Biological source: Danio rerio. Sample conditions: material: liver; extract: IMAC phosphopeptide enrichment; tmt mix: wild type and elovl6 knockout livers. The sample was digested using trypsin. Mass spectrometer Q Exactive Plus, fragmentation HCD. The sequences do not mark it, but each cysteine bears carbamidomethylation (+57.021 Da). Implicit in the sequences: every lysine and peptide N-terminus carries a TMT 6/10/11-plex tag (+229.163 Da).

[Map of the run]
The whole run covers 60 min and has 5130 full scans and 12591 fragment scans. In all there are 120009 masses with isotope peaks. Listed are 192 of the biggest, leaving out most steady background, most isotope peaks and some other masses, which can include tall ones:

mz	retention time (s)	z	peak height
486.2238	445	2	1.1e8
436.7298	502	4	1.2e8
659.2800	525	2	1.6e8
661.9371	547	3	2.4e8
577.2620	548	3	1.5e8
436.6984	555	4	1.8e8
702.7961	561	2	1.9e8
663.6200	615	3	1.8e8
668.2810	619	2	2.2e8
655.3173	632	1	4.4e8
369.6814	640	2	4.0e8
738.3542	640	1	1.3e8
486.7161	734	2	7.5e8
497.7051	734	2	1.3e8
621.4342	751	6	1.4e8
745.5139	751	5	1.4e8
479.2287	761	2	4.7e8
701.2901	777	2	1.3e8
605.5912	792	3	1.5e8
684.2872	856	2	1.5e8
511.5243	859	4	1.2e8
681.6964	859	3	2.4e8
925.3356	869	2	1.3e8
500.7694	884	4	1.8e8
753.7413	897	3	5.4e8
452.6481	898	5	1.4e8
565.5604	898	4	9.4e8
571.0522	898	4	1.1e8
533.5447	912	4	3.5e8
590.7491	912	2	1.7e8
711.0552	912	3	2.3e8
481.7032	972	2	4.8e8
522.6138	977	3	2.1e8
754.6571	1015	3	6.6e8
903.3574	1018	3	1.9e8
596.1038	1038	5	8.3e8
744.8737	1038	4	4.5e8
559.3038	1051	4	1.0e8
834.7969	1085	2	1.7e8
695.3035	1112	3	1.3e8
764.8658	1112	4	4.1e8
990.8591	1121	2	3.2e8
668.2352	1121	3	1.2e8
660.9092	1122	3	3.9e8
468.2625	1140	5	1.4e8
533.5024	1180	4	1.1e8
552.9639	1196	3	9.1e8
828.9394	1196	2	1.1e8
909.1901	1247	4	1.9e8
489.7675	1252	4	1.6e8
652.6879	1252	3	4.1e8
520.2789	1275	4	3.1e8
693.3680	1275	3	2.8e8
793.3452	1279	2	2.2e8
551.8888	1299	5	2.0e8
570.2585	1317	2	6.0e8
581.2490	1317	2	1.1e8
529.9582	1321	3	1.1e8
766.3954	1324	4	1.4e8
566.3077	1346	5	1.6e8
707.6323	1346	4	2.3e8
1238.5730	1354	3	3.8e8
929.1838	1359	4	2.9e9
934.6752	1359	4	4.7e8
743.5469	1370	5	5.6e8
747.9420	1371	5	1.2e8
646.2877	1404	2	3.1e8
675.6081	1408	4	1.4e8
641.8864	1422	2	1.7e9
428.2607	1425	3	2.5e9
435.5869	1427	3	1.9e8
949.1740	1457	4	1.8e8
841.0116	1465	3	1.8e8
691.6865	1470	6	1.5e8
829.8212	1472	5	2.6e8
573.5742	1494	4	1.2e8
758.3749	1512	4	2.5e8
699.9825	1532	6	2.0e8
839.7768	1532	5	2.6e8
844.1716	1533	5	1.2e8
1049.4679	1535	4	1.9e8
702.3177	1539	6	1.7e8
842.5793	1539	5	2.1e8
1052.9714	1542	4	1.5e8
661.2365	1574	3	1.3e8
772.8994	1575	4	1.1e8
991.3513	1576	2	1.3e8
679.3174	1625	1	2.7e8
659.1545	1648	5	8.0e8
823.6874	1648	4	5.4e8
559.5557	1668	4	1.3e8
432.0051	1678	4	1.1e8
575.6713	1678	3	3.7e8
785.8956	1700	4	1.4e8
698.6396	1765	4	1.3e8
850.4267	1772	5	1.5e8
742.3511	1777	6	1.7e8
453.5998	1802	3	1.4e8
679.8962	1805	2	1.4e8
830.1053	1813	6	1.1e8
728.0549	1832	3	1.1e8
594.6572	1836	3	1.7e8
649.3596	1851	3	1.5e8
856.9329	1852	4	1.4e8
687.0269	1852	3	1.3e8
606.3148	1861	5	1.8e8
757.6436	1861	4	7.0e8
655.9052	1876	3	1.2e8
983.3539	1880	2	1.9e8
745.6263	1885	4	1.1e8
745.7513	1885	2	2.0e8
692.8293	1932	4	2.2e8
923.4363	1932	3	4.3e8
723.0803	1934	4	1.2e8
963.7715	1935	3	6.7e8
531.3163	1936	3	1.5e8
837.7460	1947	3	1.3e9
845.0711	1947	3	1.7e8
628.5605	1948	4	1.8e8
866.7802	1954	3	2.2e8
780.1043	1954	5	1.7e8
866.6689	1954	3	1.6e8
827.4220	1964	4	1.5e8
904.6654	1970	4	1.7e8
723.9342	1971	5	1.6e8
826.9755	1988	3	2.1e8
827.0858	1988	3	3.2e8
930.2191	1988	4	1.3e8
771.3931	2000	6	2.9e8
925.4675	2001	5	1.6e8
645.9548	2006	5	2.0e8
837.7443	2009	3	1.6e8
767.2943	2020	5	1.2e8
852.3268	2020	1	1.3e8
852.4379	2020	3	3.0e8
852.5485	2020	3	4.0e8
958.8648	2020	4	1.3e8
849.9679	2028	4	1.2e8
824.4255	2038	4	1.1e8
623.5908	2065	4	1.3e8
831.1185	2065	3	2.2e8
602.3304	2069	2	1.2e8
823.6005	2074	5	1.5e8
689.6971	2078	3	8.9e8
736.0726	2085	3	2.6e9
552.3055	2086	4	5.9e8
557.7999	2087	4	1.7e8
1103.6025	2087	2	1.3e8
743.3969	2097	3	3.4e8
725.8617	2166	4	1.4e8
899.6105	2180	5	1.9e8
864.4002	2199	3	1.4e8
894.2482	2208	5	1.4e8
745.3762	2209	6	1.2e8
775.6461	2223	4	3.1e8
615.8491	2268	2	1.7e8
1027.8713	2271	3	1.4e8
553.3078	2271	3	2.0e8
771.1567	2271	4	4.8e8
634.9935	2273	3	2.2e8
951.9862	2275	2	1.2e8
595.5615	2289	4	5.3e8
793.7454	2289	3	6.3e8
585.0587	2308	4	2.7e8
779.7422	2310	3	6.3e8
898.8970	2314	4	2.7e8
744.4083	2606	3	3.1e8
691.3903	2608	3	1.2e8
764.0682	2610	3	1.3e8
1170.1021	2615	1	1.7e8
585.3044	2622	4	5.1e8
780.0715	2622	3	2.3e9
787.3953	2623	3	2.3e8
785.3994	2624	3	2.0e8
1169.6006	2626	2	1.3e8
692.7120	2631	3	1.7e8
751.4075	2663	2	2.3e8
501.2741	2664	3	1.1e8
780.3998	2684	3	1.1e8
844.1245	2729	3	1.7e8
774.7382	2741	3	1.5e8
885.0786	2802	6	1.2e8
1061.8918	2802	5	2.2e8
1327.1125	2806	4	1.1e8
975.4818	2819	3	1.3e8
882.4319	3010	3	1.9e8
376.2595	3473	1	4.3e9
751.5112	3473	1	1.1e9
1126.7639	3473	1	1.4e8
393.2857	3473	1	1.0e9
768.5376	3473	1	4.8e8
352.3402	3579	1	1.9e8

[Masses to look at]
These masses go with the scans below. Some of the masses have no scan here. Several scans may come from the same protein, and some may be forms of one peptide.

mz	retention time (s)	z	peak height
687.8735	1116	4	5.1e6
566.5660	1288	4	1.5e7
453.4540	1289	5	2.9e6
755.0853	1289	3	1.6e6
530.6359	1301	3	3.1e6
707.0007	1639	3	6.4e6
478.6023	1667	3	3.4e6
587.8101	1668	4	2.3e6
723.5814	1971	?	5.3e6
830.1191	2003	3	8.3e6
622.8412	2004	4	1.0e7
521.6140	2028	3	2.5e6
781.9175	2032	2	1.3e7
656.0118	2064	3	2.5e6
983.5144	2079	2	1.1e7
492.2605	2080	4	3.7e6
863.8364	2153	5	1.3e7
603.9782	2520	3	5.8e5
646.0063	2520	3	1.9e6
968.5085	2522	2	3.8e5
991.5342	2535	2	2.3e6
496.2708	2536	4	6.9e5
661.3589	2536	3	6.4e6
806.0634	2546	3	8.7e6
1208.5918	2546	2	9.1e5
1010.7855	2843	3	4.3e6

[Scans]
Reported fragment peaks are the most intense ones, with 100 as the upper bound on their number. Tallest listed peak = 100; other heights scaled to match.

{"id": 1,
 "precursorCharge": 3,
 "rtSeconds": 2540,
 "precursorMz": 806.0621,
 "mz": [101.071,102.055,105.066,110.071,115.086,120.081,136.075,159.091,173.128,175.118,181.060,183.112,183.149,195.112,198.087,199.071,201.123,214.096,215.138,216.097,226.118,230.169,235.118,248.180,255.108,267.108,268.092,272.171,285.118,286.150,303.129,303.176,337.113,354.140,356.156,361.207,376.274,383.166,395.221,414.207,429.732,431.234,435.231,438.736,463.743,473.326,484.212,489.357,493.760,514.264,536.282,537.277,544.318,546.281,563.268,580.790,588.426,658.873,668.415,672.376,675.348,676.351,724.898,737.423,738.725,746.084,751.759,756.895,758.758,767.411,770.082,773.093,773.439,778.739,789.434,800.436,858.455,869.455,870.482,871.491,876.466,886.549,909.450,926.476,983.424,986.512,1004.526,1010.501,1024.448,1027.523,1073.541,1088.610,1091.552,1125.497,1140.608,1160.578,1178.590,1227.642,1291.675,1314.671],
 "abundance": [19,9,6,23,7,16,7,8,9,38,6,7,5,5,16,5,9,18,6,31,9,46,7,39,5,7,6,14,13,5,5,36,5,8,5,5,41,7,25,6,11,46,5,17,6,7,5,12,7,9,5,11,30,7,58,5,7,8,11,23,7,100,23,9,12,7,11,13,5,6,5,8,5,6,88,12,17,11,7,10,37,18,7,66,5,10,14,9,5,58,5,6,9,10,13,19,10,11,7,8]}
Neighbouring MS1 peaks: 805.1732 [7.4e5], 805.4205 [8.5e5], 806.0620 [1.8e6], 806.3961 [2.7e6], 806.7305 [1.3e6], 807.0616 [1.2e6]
Candidate peptides: {"MSDILSQSSLTGS(ph)QQLQQR": 0.99}
From: Serine/threonine-protein kinase SIK3 homolog (zgc:66101, Q6NSM8)
Peak identities: b4 at 676.351, b5 at 789.434, y8-H3PO4 at 926.476, y9-H3PO4 at 1027.523, b3 at 563.268, cleaved tag at 230.169, y3 at 431.234, y1 at 175.118, b6 at 876.466, y2 at 303.176, internal SQ at 216.097, y4 at 544.318, y5 at 672.376, imm. Q at 101.071, b9-H2O at 1160.578, b6-H2O at 858.455, internal SQ-H2O at 198.087, b7 at 1004.526, y10-H3PO4 at 1140.608, internal SQS-H2O at 285.118, y6 at 800.436, y7-H3PO4 at 869.455, y11-H3PO4 at 1227.642, y9 at 1125.497, b7-H2O at 986.512, b9 at 1178.590, b8 at 1091.552, internal LS at 201.123, y9-H3PO4 2+ at 514.264, internal LS-CO at 173.128, y12-H3PO4 at 1314.671, internal LS-H2O at 183.112, b10 at 1291.675, y3-NH3 at 414.207, y8-H3PO4 2+ at 463.743, internal LT at 215.138, b8-H2O at 1073.541, y2-NH3 at 286.150, y7-H3PO4 2+ at 435.231, y8 at 1024.448, internal SQS at 303.129, b1 at 361.207

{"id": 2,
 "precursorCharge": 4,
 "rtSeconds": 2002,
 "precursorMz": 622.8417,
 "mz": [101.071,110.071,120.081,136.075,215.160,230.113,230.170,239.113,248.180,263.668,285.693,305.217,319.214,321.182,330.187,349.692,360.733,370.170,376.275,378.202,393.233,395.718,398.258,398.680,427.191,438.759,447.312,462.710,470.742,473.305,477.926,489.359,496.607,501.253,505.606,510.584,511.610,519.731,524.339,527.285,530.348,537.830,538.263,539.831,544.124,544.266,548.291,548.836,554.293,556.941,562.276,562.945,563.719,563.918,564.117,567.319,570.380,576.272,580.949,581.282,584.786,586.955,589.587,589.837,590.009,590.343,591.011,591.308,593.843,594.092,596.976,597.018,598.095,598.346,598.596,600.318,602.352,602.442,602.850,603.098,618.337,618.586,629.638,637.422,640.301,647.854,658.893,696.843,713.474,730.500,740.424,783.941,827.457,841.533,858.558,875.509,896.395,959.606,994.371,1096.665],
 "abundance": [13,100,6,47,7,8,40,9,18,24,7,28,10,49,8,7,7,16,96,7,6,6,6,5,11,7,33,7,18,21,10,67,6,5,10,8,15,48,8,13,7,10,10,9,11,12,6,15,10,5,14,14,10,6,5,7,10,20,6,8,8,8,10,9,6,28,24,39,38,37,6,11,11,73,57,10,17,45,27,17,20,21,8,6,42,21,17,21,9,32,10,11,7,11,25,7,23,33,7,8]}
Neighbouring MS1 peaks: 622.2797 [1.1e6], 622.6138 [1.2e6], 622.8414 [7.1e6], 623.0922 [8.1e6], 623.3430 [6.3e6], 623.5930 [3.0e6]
Candidate peptides: {"RAS(ph)DGGANIQLHTQQLLK": 0.99}
From: Serine/threonine-protein kinase SIK3 homolog (zgc:66101, Q6NSM8)
Peak identities: imm. H at 110.071, y1 at 376.275, parent-H3PO4 4+ at 598.346, y2 at 489.359, parent-H3PO4 4+ 13C at 598.596, b4-H3PO4 2+ at 321.182, b8 2+ at 519.731, y3 at 602.442, b10 2+ at 640.301, cleaved tag at 230.170, b10-H3PO4 2+ at 591.308, y6 at 959.606, y4 at 730.500, y5 at 858.558, b3-H3PO4 2+ at 263.668, b11-H3PO4 2+ at 647.854, b11 2+ at 696.843, parent-NH3 4+ at 618.586, b9 2+ at 576.272, parent-H2O 4+ at 618.337, b8-H3PO4 2+ at 470.742, b4 2+ at 370.170, y7 2+ at 548.836, b9-H3PO4 2+ at 527.285, imm. Q at 101.071, b13 3+ at 544.266, b6 2+ at 427.191, y5-NH3 at 841.533, y4-NH3 at 713.474, y7-H2O 2+ at 539.831, internal HT at 239.113, y7 at 1096.665, internal TQ at 230.113, b15 3+ at 629.638, b14 3+ at 586.955, b12 3+ at 510.584, b7 2+ at 462.710, b6-H3PO4 2+ at 378.202, y14 2+ at 875.509, b5-H3PO4 2+ at 349.692, b5 2+ at 398.680

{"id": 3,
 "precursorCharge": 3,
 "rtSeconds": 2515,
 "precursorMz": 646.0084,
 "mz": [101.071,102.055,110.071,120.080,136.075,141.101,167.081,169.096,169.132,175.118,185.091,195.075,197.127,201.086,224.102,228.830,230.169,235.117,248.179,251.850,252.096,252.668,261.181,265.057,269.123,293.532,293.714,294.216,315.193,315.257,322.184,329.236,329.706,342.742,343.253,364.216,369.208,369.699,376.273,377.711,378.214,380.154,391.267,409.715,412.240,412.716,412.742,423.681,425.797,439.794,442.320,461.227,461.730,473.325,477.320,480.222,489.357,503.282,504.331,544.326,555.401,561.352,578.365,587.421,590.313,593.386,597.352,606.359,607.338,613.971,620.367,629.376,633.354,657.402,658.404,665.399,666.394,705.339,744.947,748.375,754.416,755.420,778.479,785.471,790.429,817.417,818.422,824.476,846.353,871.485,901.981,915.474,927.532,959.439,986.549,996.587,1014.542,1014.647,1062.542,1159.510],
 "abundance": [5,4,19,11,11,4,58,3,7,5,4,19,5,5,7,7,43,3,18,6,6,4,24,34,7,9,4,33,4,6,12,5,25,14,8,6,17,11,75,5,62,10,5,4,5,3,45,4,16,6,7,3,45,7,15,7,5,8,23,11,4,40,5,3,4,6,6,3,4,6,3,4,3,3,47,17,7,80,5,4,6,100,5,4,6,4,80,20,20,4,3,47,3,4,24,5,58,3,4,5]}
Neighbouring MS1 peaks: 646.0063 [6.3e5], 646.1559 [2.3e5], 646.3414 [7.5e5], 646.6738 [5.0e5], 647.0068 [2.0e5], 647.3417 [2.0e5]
Candidate peptides: {"LCSDLPVPS(ph)PGQK": 0.99}
From: Crystallin, zeta (quinone reductase) (cryz, A5PN39)
Peak identities: b4 at 705.339, b5 at 818.422, y1 at 376.273, b7 at 1014.542, y4 at 658.404, b6 at 915.474, y6-H3PO4 2+ at 412.742, y6 2+ at 461.730, cleaved tag at 230.169, y3 at 561.352, internal PS(ph) at 265.057, y4 2+ at 329.706, a7 at 986.549, y2 at 504.331, y6-H3PO4 at 824.476, y3-NH3 at 544.326, b1 at 343.253, b2 at 503.282, internal PV-CO at 169.132, y5-H3PO4 2+ at 364.216, a5 at 790.429, a1 at 315.257, internal PV at 197.127, imm. Q at 101.071, y2 2+ at 252.668, b3 at 590.313

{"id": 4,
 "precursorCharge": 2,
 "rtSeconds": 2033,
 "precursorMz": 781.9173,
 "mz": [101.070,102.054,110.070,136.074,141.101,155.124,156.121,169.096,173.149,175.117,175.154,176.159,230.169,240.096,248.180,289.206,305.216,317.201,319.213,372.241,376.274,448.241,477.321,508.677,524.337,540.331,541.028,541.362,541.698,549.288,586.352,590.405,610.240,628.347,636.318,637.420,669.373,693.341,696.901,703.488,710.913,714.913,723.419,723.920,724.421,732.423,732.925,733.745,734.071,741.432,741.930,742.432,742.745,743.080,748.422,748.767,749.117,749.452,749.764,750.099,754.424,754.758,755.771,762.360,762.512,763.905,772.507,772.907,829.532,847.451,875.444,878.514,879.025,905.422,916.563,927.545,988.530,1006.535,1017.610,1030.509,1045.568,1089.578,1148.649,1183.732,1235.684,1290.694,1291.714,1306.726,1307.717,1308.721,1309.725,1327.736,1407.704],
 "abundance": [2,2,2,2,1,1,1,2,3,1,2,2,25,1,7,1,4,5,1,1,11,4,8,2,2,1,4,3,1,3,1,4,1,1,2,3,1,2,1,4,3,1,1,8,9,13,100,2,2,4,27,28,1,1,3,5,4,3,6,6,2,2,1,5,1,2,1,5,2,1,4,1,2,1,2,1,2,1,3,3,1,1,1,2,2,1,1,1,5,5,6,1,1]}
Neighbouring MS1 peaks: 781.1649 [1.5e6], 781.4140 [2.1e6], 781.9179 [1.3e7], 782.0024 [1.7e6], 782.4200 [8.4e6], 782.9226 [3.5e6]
Candidate peptides: {"SMTSGS(ph)IITK": 0.99}
From: Keratin 94 (krt94, Q05AL9) (or a close relative)
Peak identities: parent-H3PO4 2+ at 732.925, cleaved tag at 230.169, y1 at 376.274, y2 at 477.321, parent-H2O 2+ at 772.907, b1 at 317.201, b6-H3PO4 at 762.360, y3 at 590.405, b2 at 448.241, b7-H3PO4 at 875.444, y4 at 703.488, b3 at 549.288, y8-H3PO4 at 1017.610, y7-H3PO4 at 916.563, b8-H3PO4 at 988.530, b4 at 636.318, b5 at 693.341, y6-H3PO4 at 829.532, y9-H3PO4 at 1148.649, a1 at 289.206, y5-H3PO4 at 772.507, b9-H3PO4 at 1089.578

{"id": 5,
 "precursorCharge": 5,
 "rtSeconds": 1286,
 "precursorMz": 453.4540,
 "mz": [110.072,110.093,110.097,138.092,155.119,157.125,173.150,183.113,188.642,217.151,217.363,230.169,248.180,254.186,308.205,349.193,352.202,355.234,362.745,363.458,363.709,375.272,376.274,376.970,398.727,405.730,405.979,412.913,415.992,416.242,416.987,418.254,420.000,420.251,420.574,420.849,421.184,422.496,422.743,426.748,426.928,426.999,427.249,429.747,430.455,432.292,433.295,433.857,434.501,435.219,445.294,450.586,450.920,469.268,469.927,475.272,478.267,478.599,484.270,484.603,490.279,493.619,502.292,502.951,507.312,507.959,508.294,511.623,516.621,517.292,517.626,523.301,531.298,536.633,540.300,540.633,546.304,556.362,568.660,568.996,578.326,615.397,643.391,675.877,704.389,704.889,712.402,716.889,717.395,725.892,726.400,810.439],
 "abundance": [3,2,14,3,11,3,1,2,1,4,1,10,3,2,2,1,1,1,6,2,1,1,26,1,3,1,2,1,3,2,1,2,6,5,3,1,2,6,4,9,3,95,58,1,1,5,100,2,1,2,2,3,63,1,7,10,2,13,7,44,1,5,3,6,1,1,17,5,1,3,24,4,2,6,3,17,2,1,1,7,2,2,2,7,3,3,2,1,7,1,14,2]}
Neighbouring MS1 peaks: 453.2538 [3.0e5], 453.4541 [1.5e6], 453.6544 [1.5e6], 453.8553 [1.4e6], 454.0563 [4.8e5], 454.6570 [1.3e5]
Candidate peptides: {"HKPREEDTVS(ph)LGK": 0.90, "HKPREEDT(ph)VSLGK": 0.05}
From: Vacuolar protein sorting-associated protein 18 homolog (vps18, P59015)
Peak identities, assuming the first: y2 at 433.295, b7 3+ at 450.920, b8 3+ at 484.603, y1 at 376.274, b9 3+ at 517.626, b8 2+ at 726.400, cleaved tag at 230.169, b7 2+ at 675.877, b8-H2O 2+ at 717.395, b2 2+ at 362.745, y2 2+ at 217.151, imm. H at 110.072, b10-H3PO4 2+ at 810.439, parent-H3PO4 5+ at 433.857, y4-H3PO4 2+ at 308.205, y4-H3PO4 at 615.397, y1 2+ at 188.642

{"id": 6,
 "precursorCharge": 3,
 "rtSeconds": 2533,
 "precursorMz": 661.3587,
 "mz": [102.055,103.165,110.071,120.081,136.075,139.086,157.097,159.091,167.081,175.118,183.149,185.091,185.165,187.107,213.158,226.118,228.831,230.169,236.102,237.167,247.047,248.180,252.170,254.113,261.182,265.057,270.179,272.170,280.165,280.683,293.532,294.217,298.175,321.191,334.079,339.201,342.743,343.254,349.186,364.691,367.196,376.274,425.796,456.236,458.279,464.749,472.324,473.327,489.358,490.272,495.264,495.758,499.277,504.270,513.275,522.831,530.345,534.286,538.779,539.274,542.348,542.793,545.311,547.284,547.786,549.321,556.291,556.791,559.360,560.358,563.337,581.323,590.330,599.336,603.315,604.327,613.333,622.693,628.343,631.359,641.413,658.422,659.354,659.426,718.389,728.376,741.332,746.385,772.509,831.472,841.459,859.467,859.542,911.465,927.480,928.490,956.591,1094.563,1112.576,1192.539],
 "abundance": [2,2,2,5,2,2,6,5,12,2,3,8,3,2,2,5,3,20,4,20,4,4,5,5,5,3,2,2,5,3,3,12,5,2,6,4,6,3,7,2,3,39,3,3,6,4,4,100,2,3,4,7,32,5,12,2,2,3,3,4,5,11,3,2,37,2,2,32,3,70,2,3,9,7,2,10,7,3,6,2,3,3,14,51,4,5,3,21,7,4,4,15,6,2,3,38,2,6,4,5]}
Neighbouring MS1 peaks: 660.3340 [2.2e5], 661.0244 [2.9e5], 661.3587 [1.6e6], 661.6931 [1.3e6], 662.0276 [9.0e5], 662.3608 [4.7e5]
Candidate peptides: {"LDSNSLS(ph)PSIVSPK": 0.99}
From: RNA demethylase ALKBH5 (alkbh5, Q08BA6)
Peak identities: y2 at 473.327, y3 at 560.358, y4 at 659.426, y1 at 376.274, b7-H3PO4 at 928.490, b5 at 746.385, cleaved tag at 230.169, y2 2+ at 237.167, b6 at 859.467, b4 at 659.354, internal PS-H2O at 167.081, internal PS at 185.091, y5 at 772.509, internal PS-CO at 157.097, y6 at 859.542, b2 at 458.279, b5-H2O at 728.376, b9-H2O at 1192.539, y3-H2O at 542.348, internal PSI-H2O at 280.165, internal PSI at 298.175, b6-H2O at 841.459, a6 at 831.472, b9-H3PO4 at 1112.576, internal S(ph)P-H2O at 247.047, a5 at 718.389, b3 at 545.311, internal PSIVSP at 581.323, y3 2+ at 280.683, b1 at 343.254, internal IV-CO at 185.165, y4-H2O at 641.413, internal S(ph)P at 265.057, y7 at 956.591, y3-NH3 2+ at 272.170, internal VS at 187.107, internal IV at 213.158, a4 at 631.359

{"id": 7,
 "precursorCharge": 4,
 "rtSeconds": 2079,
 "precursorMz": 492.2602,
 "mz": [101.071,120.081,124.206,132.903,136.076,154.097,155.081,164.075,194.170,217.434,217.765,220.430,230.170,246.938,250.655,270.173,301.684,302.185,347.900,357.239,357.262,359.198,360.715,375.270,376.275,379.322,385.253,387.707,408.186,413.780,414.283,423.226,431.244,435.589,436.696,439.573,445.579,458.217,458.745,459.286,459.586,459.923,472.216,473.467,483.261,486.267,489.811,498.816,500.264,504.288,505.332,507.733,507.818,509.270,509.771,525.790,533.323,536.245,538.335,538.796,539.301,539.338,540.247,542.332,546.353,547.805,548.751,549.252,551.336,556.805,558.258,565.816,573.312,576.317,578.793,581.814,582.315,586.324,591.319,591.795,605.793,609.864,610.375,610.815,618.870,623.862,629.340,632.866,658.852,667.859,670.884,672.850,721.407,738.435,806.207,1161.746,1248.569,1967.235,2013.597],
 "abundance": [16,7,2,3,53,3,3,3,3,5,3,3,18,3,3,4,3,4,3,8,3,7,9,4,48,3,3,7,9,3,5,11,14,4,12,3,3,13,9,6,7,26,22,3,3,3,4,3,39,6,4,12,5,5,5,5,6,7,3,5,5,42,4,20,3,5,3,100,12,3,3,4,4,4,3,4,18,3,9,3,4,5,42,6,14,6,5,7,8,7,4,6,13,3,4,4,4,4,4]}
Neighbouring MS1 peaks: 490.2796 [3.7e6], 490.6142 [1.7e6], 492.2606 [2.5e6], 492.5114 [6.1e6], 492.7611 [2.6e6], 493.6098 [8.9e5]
Candidate peptides: {"RFS(ph)DGAATIQAYK": 0.99}
From: Serine/threonine-protein kinase SIK3 homolog (zgc:66101, Q6NSM8)
Peak identities: b8-H2O 2+ at 549.252, imm. Y at 136.076, y1 at 376.275, y2 at 539.338, y3 at 610.375, b6 2+ at 472.216, cleaved tag at 230.170, imm. Q at 101.071, y4-NH3 at 721.407, b5 2+ at 436.696, b7 2+ at 507.733, b6-H3PO4 2+ at 423.226, b4 2+ at 408.186, b7-H3PO4 2+ at 458.745, imm. F at 120.081, b4-H3PO4 2+ at 359.198, b5-H3PO4 2+ at 387.707, b8-H3PO4 2+ 13C at 509.771, b8-H3PO4 2+ at 509.270, y2 2+ at 270.173, b9-H3PO4 2+ at 565.816, b9-H2O 2+ at 605.793, y4 at 738.435, b3-H3PO4 2+ at 301.684, b8 2+ at 558.258

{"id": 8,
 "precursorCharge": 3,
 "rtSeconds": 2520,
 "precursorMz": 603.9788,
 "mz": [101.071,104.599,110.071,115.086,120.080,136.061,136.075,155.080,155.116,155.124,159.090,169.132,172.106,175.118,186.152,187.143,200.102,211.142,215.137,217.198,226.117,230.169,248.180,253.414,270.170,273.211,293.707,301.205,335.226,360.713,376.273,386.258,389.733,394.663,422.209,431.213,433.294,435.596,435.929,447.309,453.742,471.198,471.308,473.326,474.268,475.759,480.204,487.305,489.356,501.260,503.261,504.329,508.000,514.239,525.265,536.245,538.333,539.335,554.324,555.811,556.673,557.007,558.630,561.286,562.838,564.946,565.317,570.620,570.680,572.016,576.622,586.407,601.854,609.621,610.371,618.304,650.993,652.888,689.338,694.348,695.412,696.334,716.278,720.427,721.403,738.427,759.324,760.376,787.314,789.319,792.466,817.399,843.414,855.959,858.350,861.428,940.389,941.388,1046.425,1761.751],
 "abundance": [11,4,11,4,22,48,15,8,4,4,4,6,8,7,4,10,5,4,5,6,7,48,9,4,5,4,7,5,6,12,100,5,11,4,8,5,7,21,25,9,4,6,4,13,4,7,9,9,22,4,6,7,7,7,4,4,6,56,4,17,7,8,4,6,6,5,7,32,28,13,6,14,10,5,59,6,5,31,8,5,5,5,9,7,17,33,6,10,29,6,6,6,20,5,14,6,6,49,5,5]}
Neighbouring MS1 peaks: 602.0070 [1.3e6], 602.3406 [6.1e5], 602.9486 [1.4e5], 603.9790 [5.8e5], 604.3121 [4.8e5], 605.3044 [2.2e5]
Compared with scan 7, this peptide measures about 156.10 Da lighter. Recurring here: scan 7's y1, y2, y2 2+, y3 and y4.
Candidate peptides: {"FS(ph)DGAATIQAYK": 0.99}
From: Serine/threonine-protein kinase SIK3 homolog (zgc:66101, Q6NSM8)
Peak identities: y1 at 376.273, y3 at 610.371, y2 at 539.335, b7-H2O at 941.388, cleaved tag at 230.169, y4 at 738.427, b5 at 787.314, imm. F at 120.080, y4-NH3 at 721.403, imm. Y at 136.075, b6 at 858.350, imm. Q at 101.071, b6-H3PO4 at 760.376, b4 at 716.278, b5-H3PO4 at 689.338, b3-H3PO4 at 561.286, a5 at 759.324, b4-H3PO4 at 618.304, b7-H3PO4 at 861.428, y2 2+ at 270.170, internal GAA at 200.102

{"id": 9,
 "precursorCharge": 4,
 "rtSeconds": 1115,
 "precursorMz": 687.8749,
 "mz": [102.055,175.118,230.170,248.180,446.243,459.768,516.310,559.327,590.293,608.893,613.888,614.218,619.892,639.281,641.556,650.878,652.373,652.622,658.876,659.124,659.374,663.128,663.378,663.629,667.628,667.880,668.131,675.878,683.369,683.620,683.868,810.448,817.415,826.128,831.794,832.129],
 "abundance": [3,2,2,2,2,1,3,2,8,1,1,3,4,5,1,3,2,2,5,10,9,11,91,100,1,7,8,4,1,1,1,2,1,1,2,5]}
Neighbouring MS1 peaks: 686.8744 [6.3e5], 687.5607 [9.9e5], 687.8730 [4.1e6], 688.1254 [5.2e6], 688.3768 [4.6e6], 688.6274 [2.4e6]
Candidate peptides: {"HKPREEDTVS(ph)LGKGQGSR": 0.40, "HKPREEDT(ph)VSLGKGQGSR": 0.20}
From: Vacuolar protein sorting-associated protein 18 homolog (vps18, P59015), if the peptide is right
Peak identities, assuming the first: parent-H3PO4 4+ 13C at 663.629, parent-H3PO4 4+ at 663.378, b7 2+ at 675.878, y8 2+ at 516.310, imm. E at 102.055, y11-H3PO4 2+ at 650.878, cleaved tag at 230.170, b10-H3PO4 2+ at 810.448, y1 at 175.118, parent-NH3 4+ at 683.620, y7 2+ at 459.768, parent-NH3 4+ 13C at 683.868, parent-H2O 4+ at 683.369

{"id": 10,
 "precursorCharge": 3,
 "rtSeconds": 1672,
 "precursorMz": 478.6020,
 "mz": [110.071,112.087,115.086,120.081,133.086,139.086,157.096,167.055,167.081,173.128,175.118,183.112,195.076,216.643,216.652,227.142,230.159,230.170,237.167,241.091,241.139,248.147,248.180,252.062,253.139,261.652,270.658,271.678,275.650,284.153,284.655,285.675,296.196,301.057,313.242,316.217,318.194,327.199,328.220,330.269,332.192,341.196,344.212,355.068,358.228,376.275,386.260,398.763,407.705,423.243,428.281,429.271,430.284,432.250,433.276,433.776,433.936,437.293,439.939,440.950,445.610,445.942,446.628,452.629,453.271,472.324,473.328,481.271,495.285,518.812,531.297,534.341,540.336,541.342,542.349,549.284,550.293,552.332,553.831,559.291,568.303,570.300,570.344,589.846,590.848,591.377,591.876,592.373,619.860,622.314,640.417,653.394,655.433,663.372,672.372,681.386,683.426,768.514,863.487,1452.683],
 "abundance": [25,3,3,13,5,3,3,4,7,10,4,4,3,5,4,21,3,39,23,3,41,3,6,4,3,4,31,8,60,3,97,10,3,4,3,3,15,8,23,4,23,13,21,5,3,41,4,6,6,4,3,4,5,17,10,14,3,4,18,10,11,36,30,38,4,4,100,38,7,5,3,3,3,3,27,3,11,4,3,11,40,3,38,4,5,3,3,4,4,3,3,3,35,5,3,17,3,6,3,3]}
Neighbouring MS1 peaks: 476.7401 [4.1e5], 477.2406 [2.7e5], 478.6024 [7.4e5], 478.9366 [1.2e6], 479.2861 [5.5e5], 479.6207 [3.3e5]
Candidate peptides: {"NHSLLS(ph)PK": 0.99}
From: Zinc finger CCCH domain-containing protein 6 (zc3h6, A0A8N7UVR9)
Peak identities: y2 at 473.328, b3 2+ at 284.655, b3-H2O 2+ at 275.650, y1 at 376.275, b2 2+ at 241.139, b3 at 568.303, cleaved tag at 230.170, b2 at 481.271, parent-H3PO4 3+ at 445.942, y4-H3PO4 at 655.433, y3-H3PO4 at 542.349, imm. H at 110.071, y2 2+ at 237.167, y4-H3PO4 2+ at 328.220, b4-H2O 2+ at 332.192, b1 at 344.212, b6-H3PO4 2+ at 432.250, b4 at 681.386, b4 2+ at 341.196, b3-H2O at 550.293, y3-H3PO4 2+ at 271.678, y5-H3PO4 at 768.514, b4-H2O at 663.372, y3-H2O at 622.314, a4 at 653.394, b6-H3PO4 at 863.487, y6-H3PO4 2+ at 428.281, a1 at 316.217

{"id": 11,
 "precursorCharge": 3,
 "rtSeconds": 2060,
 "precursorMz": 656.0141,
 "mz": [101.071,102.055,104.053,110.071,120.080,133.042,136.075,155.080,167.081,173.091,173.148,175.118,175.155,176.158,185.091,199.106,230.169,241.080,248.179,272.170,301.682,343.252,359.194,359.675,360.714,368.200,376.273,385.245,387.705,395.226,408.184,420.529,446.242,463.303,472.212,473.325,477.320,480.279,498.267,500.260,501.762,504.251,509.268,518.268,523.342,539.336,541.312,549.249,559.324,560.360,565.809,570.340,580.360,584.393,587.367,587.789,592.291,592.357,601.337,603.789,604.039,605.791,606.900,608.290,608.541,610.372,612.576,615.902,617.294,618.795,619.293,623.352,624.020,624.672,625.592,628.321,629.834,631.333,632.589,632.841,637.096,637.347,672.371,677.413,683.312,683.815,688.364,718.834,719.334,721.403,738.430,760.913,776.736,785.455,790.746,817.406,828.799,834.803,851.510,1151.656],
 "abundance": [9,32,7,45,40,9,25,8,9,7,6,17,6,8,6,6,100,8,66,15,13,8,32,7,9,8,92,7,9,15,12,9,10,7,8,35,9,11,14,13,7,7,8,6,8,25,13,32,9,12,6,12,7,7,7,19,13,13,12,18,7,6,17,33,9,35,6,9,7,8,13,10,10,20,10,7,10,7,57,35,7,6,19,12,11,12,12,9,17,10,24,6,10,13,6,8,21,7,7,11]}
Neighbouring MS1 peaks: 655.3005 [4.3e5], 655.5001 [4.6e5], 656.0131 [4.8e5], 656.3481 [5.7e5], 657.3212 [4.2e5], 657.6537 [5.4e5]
Same neutral mass as scan 7, at another charge and at about the same time. Recurring here: that scan's b4 2+, b6 2+, y1, y2, y3 and y4.
Candidate peptides: {"RFS(ph)DGAATIQAYK": 0.99}
From: Serine/threonine-protein kinase SIK3 homolog (zgc:66101, Q6NSM8)
Peak identities: cleaved tag at 230.169, y1 at 376.273, imm. F at 120.080, y3 at 610.372, b8-H2O 2+ at 549.249, b4-H3PO4 2+ at 359.194, imm. Y at 136.075, y2 at 539.336, y4 at 738.430, b3-H3PO4 2+ at 301.682, b4 2+ at 408.184, b3-NH3 at 683.312, y9 at 1151.656, parent-H3PO4 3+ at 623.352, y4-NH3 at 721.403, b10-H3PO4 2+ at 629.834, imm. Q at 101.071, b5-H3PO4 2+ at 387.705, b6 2+ at 472.212, b8-H3PO4 2+ at 509.268, y5 at 851.510, b9-H2O 2+ at 605.791, b9-H3PO4 2+ at 565.809

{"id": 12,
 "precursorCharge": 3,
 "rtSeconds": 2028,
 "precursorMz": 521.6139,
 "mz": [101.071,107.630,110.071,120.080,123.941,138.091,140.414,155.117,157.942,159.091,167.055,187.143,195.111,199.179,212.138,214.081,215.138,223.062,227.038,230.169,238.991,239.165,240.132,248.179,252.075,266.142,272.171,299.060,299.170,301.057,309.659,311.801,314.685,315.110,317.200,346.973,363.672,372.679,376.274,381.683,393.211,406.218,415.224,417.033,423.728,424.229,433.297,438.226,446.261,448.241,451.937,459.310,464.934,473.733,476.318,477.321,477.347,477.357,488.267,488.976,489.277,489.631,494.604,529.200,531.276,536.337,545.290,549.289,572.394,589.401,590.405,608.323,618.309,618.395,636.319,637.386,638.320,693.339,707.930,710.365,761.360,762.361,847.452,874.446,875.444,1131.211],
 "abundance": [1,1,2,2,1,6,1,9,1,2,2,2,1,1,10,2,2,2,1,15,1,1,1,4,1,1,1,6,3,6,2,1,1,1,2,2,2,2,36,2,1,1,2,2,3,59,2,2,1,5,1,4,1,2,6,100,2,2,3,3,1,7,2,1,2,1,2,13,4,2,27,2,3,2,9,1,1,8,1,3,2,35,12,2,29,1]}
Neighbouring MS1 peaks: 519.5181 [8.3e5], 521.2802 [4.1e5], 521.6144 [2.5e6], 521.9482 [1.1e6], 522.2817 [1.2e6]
Same neutral mass as scan 4, at another charge and at about the same time. The peaks in common include scan 4's b1, b2, b3, b4, b5, y1, y2 and y3.
Candidate peptides: {"SMTSGS(ph)IITK": 0.99}
From: Keratin 94 (krt94, Q05AL9) (or a close relative)
Peak identities: y2 at 477.321, y1 at 376.274, b6-H3PO4 at 762.361, b7-H3PO4 at 875.444, y3 at 590.405, cleaved tag at 230.169, b3 at 549.289, b4 at 636.319, b5 at 693.339, b2 at 448.241, y3-H2O at 572.394, y2-H2O at 459.310, b4-H2O at 618.309, internal IT at 215.138, a4 at 608.323, b3-H2O at 531.276, b1 at 317.200, internal IT-CO at 187.143, y2 2+ at 239.165

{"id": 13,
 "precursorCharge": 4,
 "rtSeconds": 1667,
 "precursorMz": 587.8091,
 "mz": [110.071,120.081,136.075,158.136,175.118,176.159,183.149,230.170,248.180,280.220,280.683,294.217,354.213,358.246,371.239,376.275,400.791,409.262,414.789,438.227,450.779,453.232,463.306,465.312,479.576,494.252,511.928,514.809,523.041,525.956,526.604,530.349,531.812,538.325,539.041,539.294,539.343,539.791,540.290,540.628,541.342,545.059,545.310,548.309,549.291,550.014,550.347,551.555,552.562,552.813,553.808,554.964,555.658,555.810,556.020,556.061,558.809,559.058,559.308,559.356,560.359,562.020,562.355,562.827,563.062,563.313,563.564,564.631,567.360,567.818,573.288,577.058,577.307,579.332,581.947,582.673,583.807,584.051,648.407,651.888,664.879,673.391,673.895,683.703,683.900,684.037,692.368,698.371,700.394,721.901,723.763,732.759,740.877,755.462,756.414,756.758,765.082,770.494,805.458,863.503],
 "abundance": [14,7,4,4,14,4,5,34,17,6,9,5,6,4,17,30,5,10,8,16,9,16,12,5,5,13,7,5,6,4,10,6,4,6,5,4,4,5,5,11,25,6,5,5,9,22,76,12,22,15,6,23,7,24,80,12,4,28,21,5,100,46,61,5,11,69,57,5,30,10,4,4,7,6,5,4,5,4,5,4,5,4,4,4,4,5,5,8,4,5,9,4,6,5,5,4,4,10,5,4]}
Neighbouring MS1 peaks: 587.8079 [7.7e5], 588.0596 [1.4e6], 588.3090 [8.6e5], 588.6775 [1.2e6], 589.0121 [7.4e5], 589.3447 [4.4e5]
Candidate peptides: not identified

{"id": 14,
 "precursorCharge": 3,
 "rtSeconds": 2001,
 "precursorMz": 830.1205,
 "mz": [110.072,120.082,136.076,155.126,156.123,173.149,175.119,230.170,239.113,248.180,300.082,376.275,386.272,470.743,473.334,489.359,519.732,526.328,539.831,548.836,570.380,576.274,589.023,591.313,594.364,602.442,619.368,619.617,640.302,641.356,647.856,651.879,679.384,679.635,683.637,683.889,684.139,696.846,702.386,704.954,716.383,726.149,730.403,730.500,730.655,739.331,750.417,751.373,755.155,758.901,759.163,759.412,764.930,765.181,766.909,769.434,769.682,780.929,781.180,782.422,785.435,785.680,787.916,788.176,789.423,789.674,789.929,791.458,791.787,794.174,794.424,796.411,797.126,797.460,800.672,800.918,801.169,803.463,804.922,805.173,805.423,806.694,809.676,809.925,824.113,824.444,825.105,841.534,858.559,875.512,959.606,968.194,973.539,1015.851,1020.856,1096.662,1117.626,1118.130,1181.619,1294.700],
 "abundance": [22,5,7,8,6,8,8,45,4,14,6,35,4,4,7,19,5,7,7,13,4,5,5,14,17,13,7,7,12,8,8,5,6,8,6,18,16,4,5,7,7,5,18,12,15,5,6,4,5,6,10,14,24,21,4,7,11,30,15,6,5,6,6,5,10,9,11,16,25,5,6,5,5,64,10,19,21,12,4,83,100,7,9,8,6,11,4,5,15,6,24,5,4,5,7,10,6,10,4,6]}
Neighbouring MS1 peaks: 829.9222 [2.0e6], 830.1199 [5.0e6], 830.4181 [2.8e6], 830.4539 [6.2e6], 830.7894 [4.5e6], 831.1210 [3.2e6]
The same neutral mass as scan 2, in a different charge state and at about the same time. The peaks in common include scan 2's y2, y3, y4, y5, y6, y7, y7 2+ and y14 2+.
Candidate peptides: {"RAS(ph)DGGANIQLHTQQLLK": 0.99}
From: Serine/threonine-protein kinase SIK3 homolog (zgc:66101, Q6NSM8)
Peak identities: parent-H3PO4 3+ at 797.460, cleaved tag at 230.170, y1 at 376.275, y6 at 959.606, imm. H at 110.072, y2 at 489.359, y5 at 858.559, b10-H3PO4 2+ at 591.313, y7 2+ at 548.836, y3 at 602.442, b10 2+ at 640.302, y4 at 730.500, parent-NH3 3+ at 824.444, y7 at 1096.662, b4-H3PO4 at 641.356, b11-H3PO4 2+ at 647.856, y7-H2O 2+ at 539.831, b12-H3PO4 2+ at 716.383, b3-H3PO4 at 526.328, b11-H3PO4 at 1294.700, y14 2+ at 875.512, parent-H2O 3+ at 824.113, b9 2+ at 576.274, b8 2+ at 519.732, b4 at 739.331, y5-NH3 at 841.534, b8-H3PO4 2+ at 470.743, b10-H3PO4 at 1181.619, b1 at 386.272, b11 2+ at 696.846, b13-H3PO4 2+ at 766.909

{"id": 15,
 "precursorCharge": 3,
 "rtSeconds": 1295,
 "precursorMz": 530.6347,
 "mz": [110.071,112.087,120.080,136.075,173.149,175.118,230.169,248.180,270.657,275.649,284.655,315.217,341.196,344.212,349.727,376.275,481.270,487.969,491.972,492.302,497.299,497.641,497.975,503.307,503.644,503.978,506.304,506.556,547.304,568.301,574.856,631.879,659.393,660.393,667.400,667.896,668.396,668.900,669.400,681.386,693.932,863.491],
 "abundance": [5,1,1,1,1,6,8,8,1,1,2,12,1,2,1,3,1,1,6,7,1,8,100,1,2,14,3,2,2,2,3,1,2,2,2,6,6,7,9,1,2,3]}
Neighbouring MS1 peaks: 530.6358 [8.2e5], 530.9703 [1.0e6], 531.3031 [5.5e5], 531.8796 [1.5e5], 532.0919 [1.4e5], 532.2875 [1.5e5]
Against scan 10, this peptide measures about 156.10 Da heavier. Recurring here: scan 10's b1, b2, b3, b3 2+, b4 and b4 2+. Shifted by that mass, divided by the ion's charge: that scan's y2 2+ to 315.217 (y3 2+ here).
Candidate peptides: {"NHSLLS(ph)PKR": 0.99}
From: Zinc finger CCCH domain-containing protein 6 (zc3h6, A0A8N7UVR9)
Peak identities: parent-H3PO4 3+ at 497.975, y3 2+ at 315.217, cleaved tag at 230.169, y1 at 175.118, imm. H at 110.071, b6-H3PO4 at 863.491, y8-H3PO4 2+ at 574.856, b3 at 568.301, b1 at 344.212, b3 2+ at 284.655, b4 at 681.386, y4-H3PO4 2+ at 349.727, b3-H2O 2+ at 275.649, imm. R-NH3 at 112.087, b4 2+ at 341.196, b2 at 481.270

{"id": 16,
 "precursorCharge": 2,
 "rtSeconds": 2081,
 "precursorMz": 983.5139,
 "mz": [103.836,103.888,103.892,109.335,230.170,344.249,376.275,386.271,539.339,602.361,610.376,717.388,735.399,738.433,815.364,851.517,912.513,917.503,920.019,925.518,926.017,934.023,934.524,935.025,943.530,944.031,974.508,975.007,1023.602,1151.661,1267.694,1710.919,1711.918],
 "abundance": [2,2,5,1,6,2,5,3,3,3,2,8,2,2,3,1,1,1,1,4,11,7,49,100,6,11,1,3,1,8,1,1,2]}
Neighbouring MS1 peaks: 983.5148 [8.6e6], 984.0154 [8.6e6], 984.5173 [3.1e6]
The same neutral mass as scan 7, in a different charge state and at about the same time. Recurring here: that scan's y1, y2, y3 and y4.
Candidate peptides: {"RFS(ph)DGAATIQAYK": 0.99}
From: Serine/threonine-protein kinase SIK3 homolog (zgc:66101, Q6NSM8)
Peak identities: parent-H3PO4 2+ 13C at 935.025, parent-H3PO4 2+ at 934.524, y9 at 1151.661, b4-H3PO4 at 717.388, cleaved tag at 230.170, y1 at 376.275, b4 at 815.364, b1 at 386.271, b3-H3PO4 at 602.361, y2 at 539.339, parent-NH3 2+ at 975.007, y3 at 610.376, y4 at 738.433, y7 at 1023.602, parent-H2O 2+ at 974.508, y5 at 851.517

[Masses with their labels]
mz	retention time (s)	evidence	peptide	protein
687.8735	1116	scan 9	HKPREEDTVS(ph)LGKGQGSR (only a guess)	vps18, if the peptide is right
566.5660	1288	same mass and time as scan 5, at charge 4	HKPREEDTVS(ph)LGK (site uncertain)	vps18
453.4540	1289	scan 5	HKPREEDTVS(ph)LGK (site uncertain)	vps18
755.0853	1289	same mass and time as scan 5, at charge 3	HKPREEDTVS(ph)LGK (site uncertain)	vps18
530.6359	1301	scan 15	NHSLLS(ph)PKR	zc3h6
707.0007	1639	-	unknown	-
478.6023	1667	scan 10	NHSLLS(ph)PK	zc3h6
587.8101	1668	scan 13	unknown	-
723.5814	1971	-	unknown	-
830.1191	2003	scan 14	RAS(ph)DGGANIQLHTQQLLK	zgc:66101
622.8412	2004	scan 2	RAS(ph)DGGANIQLHTQQLLK	zgc:66101
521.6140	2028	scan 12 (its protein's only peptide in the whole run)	SMTSGS(ph)IITK	krt94 (or a close relative) (rests on one peptide)
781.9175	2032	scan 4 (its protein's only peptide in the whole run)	SMTSGS(ph)IITK	krt94 (or a close relative) (rests on one peptide)
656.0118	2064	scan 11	RFS(ph)DGAATIQAYK	zgc:66101
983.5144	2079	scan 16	RFS(ph)DGAATIQAYK	zgc:66101
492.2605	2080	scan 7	RFS(ph)DGAATIQAYK	zgc:66101
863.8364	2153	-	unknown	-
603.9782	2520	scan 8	FS(ph)DGAATIQAYK	zgc:66101
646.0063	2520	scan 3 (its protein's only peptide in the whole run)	LCSDLPVPS(ph)PGQK	cryz (rests on one peptide)
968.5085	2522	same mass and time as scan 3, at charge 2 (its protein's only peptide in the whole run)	LCSDLPVPS(ph)PGQK	cryz (rests on one peptide)
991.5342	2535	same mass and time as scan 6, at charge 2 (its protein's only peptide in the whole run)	LDSNSLS(ph)PSIVSPK	alkbh5 (rests on one peptide)
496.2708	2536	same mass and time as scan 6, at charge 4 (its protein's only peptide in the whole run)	LDSNSLS(ph)PSIVSPK	alkbh5 (rests on one peptide)
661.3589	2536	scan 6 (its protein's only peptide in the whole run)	LDSNSLS(ph)PSIVSPK	alkbh5 (rests on one peptide)
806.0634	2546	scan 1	MSDILSQSSLTGS(ph)QQLQQR	zgc:66101
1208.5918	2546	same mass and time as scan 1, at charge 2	MSDILSQSSLTGS(ph)QQLQQR	zgc:66101
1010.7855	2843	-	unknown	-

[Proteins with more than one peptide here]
- Scans 1, 2, 7, 8, 11, 14 and 16: 4 peptides of Serine/threonine-protein kinase SIK3 homolog (zgc:66101, Q6NSM8). These scans cover residues 532-549, 607-619 and 1126-1144 of its 1187 residues.
- Scans 10 and 15: 2 peptides of Zinc finger CCCH domain-containing protein 6 (zc3h6, A0A8N7UVR9). These scans cover residues 995-1003 of its 1134 residues.